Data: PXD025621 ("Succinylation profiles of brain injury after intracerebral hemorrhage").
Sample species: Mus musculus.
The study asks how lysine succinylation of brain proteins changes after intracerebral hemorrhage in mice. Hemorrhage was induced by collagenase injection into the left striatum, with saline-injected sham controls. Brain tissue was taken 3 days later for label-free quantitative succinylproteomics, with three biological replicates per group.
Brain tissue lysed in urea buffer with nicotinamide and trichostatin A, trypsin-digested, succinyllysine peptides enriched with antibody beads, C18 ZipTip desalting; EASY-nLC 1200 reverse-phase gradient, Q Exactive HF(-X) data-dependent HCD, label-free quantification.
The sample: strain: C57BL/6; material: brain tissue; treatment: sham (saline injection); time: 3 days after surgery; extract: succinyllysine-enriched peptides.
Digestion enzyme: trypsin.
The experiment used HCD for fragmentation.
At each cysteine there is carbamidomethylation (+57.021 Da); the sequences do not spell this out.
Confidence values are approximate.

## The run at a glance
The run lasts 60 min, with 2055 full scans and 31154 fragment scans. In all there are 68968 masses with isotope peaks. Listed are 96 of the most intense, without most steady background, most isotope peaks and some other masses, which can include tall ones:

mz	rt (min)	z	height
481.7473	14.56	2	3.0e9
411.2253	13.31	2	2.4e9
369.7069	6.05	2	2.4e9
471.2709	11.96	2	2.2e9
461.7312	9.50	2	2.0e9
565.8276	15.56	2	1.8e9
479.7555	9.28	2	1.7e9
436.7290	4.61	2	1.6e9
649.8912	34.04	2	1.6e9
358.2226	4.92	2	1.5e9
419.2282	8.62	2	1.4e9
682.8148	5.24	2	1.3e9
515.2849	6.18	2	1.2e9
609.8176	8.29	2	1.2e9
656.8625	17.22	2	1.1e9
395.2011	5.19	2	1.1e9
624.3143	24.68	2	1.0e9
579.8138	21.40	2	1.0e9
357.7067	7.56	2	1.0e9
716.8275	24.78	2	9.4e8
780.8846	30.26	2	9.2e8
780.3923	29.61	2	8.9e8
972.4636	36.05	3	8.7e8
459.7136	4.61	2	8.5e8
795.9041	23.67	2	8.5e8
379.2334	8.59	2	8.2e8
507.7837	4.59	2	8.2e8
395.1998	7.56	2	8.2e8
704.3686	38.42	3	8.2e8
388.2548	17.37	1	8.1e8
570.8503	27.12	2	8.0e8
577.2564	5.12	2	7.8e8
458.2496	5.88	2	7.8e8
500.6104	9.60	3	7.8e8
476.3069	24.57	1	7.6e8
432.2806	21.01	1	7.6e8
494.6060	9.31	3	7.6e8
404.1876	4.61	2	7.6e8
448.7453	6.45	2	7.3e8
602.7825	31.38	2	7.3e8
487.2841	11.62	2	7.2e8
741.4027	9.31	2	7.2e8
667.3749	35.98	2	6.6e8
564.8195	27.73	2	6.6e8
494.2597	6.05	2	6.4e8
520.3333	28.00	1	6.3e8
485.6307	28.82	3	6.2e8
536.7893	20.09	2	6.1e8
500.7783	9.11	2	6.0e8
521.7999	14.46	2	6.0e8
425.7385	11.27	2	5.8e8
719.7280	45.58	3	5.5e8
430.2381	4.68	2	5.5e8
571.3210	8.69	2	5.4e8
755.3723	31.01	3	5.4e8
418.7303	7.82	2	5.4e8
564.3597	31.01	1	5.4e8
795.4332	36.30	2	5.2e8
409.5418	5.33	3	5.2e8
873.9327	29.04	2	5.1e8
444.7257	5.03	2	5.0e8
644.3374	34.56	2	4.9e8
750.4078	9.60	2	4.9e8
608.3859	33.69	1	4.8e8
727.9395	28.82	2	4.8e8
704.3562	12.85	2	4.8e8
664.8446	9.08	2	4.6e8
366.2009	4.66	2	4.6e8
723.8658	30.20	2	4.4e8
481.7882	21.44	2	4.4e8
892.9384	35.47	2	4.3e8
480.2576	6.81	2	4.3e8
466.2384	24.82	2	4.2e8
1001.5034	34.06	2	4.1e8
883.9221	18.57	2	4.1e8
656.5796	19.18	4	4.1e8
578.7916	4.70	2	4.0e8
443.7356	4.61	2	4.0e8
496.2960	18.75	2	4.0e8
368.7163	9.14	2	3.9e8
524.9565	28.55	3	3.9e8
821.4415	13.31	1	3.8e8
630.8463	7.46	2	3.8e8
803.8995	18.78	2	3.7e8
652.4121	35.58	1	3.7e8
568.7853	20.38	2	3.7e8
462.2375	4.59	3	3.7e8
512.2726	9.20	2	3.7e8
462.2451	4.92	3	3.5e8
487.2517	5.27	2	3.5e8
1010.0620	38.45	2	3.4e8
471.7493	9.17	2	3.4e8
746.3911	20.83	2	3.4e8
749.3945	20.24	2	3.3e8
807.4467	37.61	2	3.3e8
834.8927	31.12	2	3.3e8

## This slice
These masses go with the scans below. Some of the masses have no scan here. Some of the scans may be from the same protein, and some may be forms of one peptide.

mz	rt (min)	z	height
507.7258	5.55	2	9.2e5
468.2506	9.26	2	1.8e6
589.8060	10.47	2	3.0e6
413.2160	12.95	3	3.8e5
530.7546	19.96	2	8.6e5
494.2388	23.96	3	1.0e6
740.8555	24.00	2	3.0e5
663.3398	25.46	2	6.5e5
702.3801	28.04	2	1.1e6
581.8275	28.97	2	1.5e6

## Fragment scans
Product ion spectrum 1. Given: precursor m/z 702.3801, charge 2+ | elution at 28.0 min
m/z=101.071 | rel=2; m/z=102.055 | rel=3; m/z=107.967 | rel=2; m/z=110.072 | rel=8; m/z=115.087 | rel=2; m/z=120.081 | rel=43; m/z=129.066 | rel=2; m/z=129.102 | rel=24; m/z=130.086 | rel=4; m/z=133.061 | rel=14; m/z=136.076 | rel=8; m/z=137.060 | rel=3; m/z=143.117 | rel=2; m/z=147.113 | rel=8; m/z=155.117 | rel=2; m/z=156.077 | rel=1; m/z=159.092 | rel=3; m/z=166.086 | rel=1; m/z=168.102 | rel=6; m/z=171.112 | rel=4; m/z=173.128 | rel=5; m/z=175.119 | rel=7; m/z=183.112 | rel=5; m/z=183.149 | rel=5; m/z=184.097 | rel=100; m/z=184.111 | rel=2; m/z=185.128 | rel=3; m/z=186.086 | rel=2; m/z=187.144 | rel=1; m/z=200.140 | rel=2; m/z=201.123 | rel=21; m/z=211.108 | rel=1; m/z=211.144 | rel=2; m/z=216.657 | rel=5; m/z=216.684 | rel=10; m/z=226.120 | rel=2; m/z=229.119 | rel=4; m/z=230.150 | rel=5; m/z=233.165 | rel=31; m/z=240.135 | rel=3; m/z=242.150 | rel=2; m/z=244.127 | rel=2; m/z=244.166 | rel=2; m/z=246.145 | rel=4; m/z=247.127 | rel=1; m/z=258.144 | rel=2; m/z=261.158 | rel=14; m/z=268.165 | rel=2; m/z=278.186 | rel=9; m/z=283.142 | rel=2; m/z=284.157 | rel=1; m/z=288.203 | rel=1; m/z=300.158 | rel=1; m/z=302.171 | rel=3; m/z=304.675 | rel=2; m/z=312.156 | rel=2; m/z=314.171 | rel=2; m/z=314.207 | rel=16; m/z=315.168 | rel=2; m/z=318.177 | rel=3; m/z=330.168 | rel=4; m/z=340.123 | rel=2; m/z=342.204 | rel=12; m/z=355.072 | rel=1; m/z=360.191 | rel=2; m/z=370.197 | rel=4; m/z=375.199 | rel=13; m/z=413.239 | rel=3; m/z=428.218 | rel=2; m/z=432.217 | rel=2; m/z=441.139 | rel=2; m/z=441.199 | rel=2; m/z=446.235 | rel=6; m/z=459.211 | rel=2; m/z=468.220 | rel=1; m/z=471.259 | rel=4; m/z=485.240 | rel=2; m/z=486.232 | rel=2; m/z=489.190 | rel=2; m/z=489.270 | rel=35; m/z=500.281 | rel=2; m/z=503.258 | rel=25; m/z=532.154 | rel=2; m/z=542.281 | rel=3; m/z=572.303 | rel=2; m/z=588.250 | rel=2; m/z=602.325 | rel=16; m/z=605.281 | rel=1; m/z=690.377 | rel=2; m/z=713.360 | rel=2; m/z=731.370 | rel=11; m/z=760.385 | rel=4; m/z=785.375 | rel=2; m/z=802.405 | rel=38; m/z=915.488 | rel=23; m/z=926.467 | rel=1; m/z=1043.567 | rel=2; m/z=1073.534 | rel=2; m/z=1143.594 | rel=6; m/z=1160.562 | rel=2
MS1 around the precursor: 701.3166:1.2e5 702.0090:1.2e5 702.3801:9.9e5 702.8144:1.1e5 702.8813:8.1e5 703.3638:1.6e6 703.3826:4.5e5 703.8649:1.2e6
Leading candidate: FLK(succ)IAEVGAGGNK (99%)
Protein: Transcriptional activator protein Pur-alpha (Pura, P42669)
Interpreted peaks:
  101.071 internal GA-CO
  102.055 E immonium
  120.081 F immonium
  129.066 internal GA
  129.102 y1-H2O+
  130.086 y1-NH3+
  147.113 y1+
  185.128 internal IA
  186.086 internal GAG
  201.123 internal EV-CO
  211.108 internal EV-H2O
  229.119 internal EV
  233.165 a2+
  244.127 y2-NH3+
  261.158 b2+
  314.171 internal IAE
  314.207 internal LK(succ)-CO
  318.177 y3+
  342.204 internal LK(succ)
  375.199 y4+
  413.239 internal K(succ)IA
  446.235 y5+
  471.259 b3-H2O+
  486.232 y6-NH3+
  489.270 b3+
  503.258 y6+
  542.281 internal K(succ)IAE
  572.303 b11++
  602.325 y7+
  713.360 y8-H2O+
  731.370 y8+
  785.375 y9-NH3+
  802.405 y9+
  915.488 y10+
  1143.594 b11+

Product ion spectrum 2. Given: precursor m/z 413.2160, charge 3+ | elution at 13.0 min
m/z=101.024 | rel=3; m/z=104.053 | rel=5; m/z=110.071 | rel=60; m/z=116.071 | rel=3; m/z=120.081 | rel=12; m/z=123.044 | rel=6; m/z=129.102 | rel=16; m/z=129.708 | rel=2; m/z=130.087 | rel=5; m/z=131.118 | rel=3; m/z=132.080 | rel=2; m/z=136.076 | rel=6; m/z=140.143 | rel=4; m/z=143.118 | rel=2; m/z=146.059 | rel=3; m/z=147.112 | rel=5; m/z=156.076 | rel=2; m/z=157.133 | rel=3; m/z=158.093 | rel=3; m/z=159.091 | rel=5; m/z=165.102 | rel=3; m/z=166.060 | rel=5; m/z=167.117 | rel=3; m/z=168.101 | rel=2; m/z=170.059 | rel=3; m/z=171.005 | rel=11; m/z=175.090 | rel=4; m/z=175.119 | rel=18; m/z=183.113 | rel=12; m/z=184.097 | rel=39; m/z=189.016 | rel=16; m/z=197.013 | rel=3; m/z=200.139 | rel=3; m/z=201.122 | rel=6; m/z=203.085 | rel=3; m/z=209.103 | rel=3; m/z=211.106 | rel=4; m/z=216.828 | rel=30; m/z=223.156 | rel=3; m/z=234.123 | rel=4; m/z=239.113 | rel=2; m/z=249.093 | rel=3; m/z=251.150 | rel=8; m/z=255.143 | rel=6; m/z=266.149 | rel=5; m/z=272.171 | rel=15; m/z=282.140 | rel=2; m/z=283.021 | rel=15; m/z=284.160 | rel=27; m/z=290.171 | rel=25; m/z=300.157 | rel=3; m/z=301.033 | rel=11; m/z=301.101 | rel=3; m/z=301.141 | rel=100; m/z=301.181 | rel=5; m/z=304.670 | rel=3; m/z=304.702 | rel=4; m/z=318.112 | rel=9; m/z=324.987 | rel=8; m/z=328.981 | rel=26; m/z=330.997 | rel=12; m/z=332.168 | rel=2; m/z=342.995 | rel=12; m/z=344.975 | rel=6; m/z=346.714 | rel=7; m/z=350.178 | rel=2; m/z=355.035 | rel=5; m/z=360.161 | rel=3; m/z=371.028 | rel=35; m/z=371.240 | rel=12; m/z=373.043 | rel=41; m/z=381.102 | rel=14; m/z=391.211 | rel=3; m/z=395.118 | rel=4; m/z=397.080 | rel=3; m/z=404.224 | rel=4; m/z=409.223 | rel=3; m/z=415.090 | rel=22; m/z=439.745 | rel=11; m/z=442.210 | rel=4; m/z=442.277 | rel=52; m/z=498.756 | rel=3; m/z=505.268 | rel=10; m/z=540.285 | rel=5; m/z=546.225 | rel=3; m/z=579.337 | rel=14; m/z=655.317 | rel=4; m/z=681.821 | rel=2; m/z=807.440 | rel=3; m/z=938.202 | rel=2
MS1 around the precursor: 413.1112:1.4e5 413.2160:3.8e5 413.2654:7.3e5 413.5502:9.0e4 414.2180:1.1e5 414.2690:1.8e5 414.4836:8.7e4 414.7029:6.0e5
Leading candidate: K(succ)MADLHAVPR (99%)
Protein: Dihydropyrimidinase-related protein 3 (Dpysl3, Q62188)
Interpreted peaks:
  104.053 M immonium
  110.071 H immonium
  158.093 y1-NH3+
  175.119 y1+
  201.122 a1+
  255.143 y2-NH3+
  272.171 y2+
  290.171 y5++
  300.157 internal ADL
  318.112 internal MAD
  332.168 a2+
  346.714 y6++
  360.161 b2+
  371.240 y3+
  404.224 y7++
  439.745 y8++
  442.277 y4+
  505.268 y9++
  546.225 b4+
  579.337 y5+
  807.440 y7+

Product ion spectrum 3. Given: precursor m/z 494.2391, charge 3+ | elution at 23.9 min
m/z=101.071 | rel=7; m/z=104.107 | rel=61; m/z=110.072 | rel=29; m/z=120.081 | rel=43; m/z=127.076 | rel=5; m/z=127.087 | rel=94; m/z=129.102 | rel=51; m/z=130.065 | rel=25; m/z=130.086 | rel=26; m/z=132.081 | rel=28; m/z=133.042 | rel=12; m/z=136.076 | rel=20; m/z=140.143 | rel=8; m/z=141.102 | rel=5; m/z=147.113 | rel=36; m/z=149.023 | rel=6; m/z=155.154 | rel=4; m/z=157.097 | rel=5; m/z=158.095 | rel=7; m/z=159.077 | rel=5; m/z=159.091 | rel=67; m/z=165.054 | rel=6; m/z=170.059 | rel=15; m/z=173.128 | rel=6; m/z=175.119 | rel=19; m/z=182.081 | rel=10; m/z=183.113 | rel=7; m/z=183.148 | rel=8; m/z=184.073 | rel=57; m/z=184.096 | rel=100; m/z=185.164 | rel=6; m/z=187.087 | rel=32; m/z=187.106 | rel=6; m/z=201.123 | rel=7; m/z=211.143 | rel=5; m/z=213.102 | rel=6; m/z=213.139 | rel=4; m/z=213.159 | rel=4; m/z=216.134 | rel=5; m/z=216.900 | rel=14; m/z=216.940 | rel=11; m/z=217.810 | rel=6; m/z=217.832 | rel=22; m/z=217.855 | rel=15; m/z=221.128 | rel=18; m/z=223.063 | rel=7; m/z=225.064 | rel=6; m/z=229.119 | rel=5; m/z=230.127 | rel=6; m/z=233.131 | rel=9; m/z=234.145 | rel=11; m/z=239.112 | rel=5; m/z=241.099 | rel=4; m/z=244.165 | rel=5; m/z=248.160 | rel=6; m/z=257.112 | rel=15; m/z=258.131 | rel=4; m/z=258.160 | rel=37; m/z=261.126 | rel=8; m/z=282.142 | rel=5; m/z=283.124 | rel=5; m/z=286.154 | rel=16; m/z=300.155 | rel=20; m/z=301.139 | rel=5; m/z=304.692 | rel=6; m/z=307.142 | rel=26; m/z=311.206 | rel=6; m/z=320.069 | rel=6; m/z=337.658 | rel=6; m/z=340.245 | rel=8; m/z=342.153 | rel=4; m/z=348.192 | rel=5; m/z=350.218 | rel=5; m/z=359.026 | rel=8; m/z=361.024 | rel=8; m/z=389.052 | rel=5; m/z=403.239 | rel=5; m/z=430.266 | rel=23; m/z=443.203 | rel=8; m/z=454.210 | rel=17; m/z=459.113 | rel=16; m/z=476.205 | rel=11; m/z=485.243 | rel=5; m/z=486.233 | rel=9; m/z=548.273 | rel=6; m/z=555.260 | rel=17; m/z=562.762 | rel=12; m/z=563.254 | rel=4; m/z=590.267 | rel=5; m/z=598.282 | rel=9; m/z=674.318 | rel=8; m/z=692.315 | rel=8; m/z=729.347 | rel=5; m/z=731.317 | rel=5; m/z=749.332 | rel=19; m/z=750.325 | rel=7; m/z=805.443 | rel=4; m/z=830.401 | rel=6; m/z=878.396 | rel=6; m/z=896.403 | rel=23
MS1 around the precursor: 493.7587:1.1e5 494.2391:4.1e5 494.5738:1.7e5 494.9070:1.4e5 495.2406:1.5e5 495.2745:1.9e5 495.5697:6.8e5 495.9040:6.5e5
Leading candidate: VWAK(succ)FGHTFCK (99%)
Protein: Transcriptional activator protein Pur-alpha (Pura, P42669)
Interpreted peaks:
  110.072 H immonium
  120.081 F immonium
  129.102 y1-H2O+
  130.086 y1-NH3+
  133.042 C(cam) immonium
  147.113 y1+
  159.091 W immonium
  258.160 a2+
  286.154 b2+
  307.142 y2+
  337.658 y5-H2O++
  342.153 internal FGH
  443.203 internal FGHT
  454.210 y3+
  486.233 internal WAK(succ)
  555.260 y4+
  562.762 y8++
  598.282 y9++
  692.315 y5+
  749.332 y6+
  878.396 y7-H2O+
  896.403 y7+

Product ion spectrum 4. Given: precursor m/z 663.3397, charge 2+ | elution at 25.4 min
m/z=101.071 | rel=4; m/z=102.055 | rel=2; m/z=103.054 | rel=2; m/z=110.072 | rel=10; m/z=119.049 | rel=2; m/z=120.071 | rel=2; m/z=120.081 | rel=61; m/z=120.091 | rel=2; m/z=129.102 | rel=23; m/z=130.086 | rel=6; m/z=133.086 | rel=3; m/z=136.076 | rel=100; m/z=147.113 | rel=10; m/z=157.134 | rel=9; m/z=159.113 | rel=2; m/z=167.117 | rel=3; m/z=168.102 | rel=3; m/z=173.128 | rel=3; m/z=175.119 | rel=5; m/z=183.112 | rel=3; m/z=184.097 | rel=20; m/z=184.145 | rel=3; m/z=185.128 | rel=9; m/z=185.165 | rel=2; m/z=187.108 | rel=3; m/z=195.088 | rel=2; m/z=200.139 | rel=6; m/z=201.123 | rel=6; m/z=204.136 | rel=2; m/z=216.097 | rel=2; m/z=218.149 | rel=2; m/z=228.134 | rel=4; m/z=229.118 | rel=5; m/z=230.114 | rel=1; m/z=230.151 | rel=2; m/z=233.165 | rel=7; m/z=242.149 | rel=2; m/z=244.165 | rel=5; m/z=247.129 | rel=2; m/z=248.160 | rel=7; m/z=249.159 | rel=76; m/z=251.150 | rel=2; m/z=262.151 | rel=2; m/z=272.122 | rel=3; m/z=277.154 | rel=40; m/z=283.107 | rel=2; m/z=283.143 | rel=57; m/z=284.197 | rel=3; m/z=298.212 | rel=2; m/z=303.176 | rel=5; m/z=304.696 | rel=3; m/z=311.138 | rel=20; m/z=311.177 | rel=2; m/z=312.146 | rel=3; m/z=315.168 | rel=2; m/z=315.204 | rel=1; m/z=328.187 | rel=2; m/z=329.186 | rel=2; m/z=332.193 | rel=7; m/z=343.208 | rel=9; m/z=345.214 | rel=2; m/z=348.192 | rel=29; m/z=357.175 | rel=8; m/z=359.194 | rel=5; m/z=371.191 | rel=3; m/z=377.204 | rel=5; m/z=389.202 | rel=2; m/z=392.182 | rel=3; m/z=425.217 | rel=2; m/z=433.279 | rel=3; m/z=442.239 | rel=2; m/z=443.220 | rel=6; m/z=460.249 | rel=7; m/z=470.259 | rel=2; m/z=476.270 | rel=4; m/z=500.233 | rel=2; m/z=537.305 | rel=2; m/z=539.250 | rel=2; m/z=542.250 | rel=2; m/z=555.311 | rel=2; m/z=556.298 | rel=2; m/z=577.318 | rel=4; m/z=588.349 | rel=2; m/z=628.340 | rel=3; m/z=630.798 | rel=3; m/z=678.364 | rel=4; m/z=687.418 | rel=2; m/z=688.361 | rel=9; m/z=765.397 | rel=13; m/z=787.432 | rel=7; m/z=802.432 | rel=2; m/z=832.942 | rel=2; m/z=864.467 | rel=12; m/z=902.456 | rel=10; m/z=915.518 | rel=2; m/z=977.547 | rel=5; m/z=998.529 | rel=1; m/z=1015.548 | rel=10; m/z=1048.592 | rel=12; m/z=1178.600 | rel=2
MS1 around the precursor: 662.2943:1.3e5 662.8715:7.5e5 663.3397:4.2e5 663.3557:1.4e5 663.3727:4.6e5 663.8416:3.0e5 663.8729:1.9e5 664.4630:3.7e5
Leading candidate: FYLDVK(succ)QNAK (99%)
Protein: Transcriptional activator protein Pur-alpha (Pura, P42669) (or a close relative)
Interpreted peaks:
  101.071 Q immonium
  120.081 F immonium
  129.102 y1-H2O+
  130.086 y1-NH3+
  136.076 Y immonium
  147.113 y1+
  200.139 y2-H2O+
  201.123 y2-NH3+
  218.149 y2+
  229.118 internal LD
  249.159 internal YL-CO
  277.154 internal YL
  283.143 a2+
  311.138 b2+
  315.168 y3-NH3+
  328.187 internal VK(succ)
  332.193 y3+
  357.175 internal K(succ)Q
  392.182 internal YLD
  442.239 y4-H2O+
  443.220 y4-NH3+
  460.249 y4+
  539.250 b4+
  556.298 internal LDVK(succ)
  688.361 y5+
  787.432 y6+
  902.456 y7+
  998.529 y8-NH3+
  1015.548 y8+
  1178.600 y9+

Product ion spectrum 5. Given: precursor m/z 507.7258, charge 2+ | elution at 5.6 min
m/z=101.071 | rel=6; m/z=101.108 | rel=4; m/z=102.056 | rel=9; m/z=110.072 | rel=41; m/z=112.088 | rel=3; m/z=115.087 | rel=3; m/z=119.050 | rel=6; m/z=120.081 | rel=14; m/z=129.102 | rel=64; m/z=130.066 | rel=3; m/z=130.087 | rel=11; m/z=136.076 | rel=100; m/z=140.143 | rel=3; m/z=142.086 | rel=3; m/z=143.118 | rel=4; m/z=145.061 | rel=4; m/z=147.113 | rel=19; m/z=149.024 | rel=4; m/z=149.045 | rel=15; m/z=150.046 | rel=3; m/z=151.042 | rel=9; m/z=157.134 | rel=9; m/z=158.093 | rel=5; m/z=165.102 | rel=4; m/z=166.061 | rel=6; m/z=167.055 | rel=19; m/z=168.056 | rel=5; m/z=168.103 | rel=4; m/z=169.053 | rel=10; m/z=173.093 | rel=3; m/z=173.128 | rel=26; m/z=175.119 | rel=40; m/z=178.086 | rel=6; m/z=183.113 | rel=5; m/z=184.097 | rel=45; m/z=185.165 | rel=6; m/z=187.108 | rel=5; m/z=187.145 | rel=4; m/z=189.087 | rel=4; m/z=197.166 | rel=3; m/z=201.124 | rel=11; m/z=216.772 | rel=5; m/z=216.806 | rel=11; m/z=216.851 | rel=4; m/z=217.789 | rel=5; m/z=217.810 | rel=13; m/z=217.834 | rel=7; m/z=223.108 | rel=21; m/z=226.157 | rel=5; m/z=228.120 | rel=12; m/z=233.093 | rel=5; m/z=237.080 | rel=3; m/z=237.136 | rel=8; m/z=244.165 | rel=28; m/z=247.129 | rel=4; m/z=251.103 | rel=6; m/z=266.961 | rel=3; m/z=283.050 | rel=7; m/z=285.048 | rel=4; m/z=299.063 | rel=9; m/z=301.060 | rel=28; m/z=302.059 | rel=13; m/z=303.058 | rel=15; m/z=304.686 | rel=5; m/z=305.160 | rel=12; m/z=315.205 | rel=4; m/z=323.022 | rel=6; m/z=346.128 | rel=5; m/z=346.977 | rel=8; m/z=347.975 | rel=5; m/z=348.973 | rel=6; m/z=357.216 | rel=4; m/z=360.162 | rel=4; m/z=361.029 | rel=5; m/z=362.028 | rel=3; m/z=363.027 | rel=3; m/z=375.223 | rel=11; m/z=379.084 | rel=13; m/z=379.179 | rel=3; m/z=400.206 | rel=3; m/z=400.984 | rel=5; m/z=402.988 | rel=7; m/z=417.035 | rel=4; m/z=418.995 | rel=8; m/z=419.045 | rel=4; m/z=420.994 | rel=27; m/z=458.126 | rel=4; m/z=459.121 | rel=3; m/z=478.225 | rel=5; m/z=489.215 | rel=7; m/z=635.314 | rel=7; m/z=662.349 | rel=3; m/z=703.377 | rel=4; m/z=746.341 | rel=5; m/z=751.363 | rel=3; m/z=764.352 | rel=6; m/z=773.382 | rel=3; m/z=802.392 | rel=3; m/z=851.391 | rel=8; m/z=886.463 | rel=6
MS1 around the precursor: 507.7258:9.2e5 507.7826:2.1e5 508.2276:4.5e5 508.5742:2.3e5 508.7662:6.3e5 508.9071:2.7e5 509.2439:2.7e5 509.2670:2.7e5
Leading candidate: YSEEMK(succ)K (85%); or something else (15%)
Protein: Transcriptional activator protein Pur-alpha (Pura, P42669)
Interpreted peaks:
  101.108 K immonium
  102.056 E immonium
  129.102 y1-H2O+
  130.087 y1-NH3+
  136.076 Y immonium
  147.113 y1+
  223.108 a2+
  233.093 b2-H2O+
  251.103 b2+
  346.128 internal SEE
  357.216 y2-H2O+
  375.223 y2+
  635.314 y4+
  746.341 y5-H2O+
  764.352 y5+
  851.391 y6+

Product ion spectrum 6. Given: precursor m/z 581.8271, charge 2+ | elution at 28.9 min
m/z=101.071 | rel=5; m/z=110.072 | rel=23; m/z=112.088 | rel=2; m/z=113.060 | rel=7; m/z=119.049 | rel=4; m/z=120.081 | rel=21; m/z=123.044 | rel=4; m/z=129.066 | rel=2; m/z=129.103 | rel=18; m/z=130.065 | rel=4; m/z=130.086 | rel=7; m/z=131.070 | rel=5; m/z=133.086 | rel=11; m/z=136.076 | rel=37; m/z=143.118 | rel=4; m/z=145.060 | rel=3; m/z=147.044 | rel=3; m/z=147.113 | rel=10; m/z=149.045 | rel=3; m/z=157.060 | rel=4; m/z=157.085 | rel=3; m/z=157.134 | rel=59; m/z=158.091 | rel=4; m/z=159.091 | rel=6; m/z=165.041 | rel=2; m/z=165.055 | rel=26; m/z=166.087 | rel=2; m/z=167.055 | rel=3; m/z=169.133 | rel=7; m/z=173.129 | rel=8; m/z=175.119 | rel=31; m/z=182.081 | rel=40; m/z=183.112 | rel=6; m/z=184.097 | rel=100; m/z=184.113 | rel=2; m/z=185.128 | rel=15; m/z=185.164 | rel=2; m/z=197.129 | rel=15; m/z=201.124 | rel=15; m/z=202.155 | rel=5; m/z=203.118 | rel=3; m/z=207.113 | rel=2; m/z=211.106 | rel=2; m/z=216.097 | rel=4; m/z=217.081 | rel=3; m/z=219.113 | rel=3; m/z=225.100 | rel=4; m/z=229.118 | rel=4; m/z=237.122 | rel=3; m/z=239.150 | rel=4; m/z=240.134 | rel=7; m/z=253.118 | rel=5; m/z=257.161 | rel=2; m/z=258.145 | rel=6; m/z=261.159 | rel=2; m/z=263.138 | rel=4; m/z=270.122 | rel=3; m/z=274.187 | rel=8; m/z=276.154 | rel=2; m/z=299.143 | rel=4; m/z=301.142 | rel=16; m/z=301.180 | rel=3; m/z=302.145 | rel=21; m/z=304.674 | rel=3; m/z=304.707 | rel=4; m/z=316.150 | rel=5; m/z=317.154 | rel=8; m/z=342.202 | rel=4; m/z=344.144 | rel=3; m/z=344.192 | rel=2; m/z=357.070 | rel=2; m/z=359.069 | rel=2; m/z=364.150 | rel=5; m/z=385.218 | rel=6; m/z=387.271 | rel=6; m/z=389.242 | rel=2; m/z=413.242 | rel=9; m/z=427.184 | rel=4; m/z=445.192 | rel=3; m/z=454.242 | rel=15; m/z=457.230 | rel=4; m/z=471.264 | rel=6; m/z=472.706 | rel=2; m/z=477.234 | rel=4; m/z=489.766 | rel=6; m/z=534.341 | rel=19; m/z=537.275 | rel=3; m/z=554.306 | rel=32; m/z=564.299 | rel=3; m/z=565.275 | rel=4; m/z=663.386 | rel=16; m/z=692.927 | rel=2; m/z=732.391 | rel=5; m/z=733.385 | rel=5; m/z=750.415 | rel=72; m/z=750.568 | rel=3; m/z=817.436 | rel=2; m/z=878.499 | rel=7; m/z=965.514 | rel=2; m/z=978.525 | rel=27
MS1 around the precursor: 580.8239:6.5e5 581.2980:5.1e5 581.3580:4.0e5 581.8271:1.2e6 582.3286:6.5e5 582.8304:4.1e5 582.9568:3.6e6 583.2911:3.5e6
Leading candidate: ALK(succ)SEFLVR (99%)
Protein: Transcriptional activator protein Pur-alpha (Pura, P42669) (or a close relative)
Interpreted peaks:
  112.088 R-NH3 immonium
  120.081 F immonium
  157.134 a2+
  158.091 y1-NH3+
  175.119 y1+
  185.128 b2+
  257.161 y2-NH3+
  274.187 y2+
  364.150 internal SEF
  387.271 y3+
  413.242 b3+
  427.184 internal K(succ)SE-H2O
  445.192 internal K(succ)SE
  477.234 internal SEFL
  489.766 y7++
  534.341 y4+
  663.386 y5+
  733.385 y6-NH3+
  750.415 y6+
  978.525 y7+

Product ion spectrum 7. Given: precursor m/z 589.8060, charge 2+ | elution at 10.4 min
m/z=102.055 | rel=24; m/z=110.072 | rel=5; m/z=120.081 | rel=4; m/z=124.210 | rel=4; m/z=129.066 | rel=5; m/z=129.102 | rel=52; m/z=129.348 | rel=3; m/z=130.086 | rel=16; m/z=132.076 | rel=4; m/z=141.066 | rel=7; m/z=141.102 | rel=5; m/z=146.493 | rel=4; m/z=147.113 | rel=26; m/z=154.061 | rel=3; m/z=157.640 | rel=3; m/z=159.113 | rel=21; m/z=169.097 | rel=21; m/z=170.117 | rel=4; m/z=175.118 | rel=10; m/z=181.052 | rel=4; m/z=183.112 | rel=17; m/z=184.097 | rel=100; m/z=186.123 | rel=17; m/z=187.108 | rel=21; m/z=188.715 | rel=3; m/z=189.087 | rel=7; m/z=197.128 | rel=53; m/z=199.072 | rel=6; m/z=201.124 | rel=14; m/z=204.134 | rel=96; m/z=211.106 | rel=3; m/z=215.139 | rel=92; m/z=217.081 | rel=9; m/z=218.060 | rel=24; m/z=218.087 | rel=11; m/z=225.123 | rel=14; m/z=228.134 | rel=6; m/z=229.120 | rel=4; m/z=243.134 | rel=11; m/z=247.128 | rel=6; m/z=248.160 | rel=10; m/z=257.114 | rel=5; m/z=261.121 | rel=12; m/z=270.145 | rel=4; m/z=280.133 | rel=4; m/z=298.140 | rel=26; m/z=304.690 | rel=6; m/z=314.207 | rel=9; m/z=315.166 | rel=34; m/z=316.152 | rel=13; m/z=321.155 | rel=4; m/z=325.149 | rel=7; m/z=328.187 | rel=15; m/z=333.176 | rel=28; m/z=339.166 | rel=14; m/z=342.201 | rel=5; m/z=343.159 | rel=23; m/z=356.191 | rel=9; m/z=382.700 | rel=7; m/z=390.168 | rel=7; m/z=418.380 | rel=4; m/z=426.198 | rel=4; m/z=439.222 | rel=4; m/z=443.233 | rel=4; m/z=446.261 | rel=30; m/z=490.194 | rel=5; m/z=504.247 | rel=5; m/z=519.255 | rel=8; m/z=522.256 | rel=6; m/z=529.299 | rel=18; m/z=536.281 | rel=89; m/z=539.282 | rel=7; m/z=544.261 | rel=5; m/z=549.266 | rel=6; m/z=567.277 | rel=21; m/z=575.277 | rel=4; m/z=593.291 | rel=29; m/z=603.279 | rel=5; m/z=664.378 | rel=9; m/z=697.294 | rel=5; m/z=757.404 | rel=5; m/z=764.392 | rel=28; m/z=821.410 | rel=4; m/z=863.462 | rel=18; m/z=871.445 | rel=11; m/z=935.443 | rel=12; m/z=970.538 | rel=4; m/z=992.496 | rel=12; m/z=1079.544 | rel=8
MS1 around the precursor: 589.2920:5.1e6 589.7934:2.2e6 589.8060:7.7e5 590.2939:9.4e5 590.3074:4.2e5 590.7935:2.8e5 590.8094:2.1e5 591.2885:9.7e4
Leading candidate: VSEVK(succ)PTYR (99%)
Protein: Transcriptional activator protein Pur-alpha (Pura, P42669)
Interpreted peaks:
  102.055 E immonium
  159.113 a2+
  169.097 b2-H2O+
  175.118 y1+
  187.108 b2+
  298.140 b3-H2O+
  316.152 b3+
  321.155 y2-NH3+
  382.700 y5++
  439.222 y3+
  519.255 y4-NH3+
  536.281 y4+
  544.261 internal SEVK(succ)
  764.392 y5+
  863.462 y6+
  992.496 y7+
  1079.544 y8+

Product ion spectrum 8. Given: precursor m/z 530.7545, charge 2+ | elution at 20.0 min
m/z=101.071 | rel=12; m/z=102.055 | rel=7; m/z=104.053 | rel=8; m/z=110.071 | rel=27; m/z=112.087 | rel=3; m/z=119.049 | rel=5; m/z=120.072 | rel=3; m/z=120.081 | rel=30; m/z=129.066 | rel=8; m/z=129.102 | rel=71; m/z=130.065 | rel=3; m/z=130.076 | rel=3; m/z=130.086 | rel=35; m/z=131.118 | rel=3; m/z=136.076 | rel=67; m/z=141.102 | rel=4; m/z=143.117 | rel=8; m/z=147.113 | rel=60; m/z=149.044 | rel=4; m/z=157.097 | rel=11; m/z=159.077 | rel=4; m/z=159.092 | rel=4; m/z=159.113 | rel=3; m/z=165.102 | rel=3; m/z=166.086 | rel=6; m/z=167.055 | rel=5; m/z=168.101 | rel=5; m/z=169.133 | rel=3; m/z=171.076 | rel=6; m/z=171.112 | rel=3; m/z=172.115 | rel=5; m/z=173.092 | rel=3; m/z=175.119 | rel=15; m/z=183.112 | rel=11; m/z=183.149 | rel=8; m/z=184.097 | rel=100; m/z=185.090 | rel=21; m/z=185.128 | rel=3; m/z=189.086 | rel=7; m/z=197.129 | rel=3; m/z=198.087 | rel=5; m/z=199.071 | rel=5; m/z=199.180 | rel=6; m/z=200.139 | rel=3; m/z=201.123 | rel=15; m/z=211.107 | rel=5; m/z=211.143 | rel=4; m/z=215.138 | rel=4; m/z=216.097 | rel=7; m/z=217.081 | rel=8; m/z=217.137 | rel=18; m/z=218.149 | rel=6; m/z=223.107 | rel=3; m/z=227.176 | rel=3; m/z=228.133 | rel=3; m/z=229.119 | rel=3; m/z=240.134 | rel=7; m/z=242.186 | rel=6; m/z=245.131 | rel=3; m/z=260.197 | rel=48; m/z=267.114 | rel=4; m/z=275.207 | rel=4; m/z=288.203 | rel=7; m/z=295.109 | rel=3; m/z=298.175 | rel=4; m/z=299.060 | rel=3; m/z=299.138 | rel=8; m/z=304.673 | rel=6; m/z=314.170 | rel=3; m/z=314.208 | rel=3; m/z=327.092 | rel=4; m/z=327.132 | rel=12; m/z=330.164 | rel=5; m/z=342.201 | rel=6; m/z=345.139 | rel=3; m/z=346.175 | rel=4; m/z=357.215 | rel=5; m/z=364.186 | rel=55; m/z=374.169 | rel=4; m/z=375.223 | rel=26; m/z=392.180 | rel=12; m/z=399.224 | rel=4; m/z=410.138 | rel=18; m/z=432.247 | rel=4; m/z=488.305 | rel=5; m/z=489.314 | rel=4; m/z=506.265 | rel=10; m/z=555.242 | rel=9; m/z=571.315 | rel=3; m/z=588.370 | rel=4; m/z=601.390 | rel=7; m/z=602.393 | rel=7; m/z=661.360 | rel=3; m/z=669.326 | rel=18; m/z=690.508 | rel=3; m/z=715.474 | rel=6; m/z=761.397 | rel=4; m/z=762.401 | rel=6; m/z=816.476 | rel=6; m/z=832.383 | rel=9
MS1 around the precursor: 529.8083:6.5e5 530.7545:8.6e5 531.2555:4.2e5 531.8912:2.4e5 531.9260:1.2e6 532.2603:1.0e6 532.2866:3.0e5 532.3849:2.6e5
Leading candidate: K(succ)YYMDLK (99%)
Protein: Transcriptional activator protein Pur-alpha (Pura, P42669)
Interpreted peaks:
  104.053 M immonium
  129.102 y1-H2O+
  130.086 y1-NH3+
  136.076 Y immonium
  147.113 y1+
  201.123 a1+
  242.186 y2-H2O+
  260.197 y2+
  357.215 y3-H2O+
  364.186 a2+
  374.169 b2-H2O+
  375.223 y3+
  392.180 b2+
  410.138 internal YMD
  506.265 y4+
  555.242 b3+
  669.326 y5+
  832.383 y6+

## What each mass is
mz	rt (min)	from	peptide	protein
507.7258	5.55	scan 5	YSEEMK(succ)K	Pura
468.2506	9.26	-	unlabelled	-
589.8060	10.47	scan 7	VSEVK(succ)PTYR	Pura
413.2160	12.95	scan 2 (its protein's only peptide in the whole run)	K(succ)MADLHAVPR	Dpysl3 (rests on one peptide)
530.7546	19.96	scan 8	K(succ)YYMDLK	Pura
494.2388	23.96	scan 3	VWAK(succ)FGHTFCK	Pura
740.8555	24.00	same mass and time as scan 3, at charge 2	VWAK(succ)FGHTFCK	Pura
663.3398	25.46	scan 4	FYLDVK(succ)QNAK	Pura (or a close relative)
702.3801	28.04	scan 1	FLK(succ)IAEVGAGGNK	Pura
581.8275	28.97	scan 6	ALK(succ)SEFLVR	Pura (or a close relative)

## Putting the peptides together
- Scans 1, 3, 4, 5, 6, 7 and 8: 7 peptides of Transcriptional activator protein Pur-alpha (Pura, P42669). These scans cover residues 72-81, 84-96, 141-149, 153-159, 245-253 and 262-279 of its 321 residues. 2 of the peptides could also come from a close relative.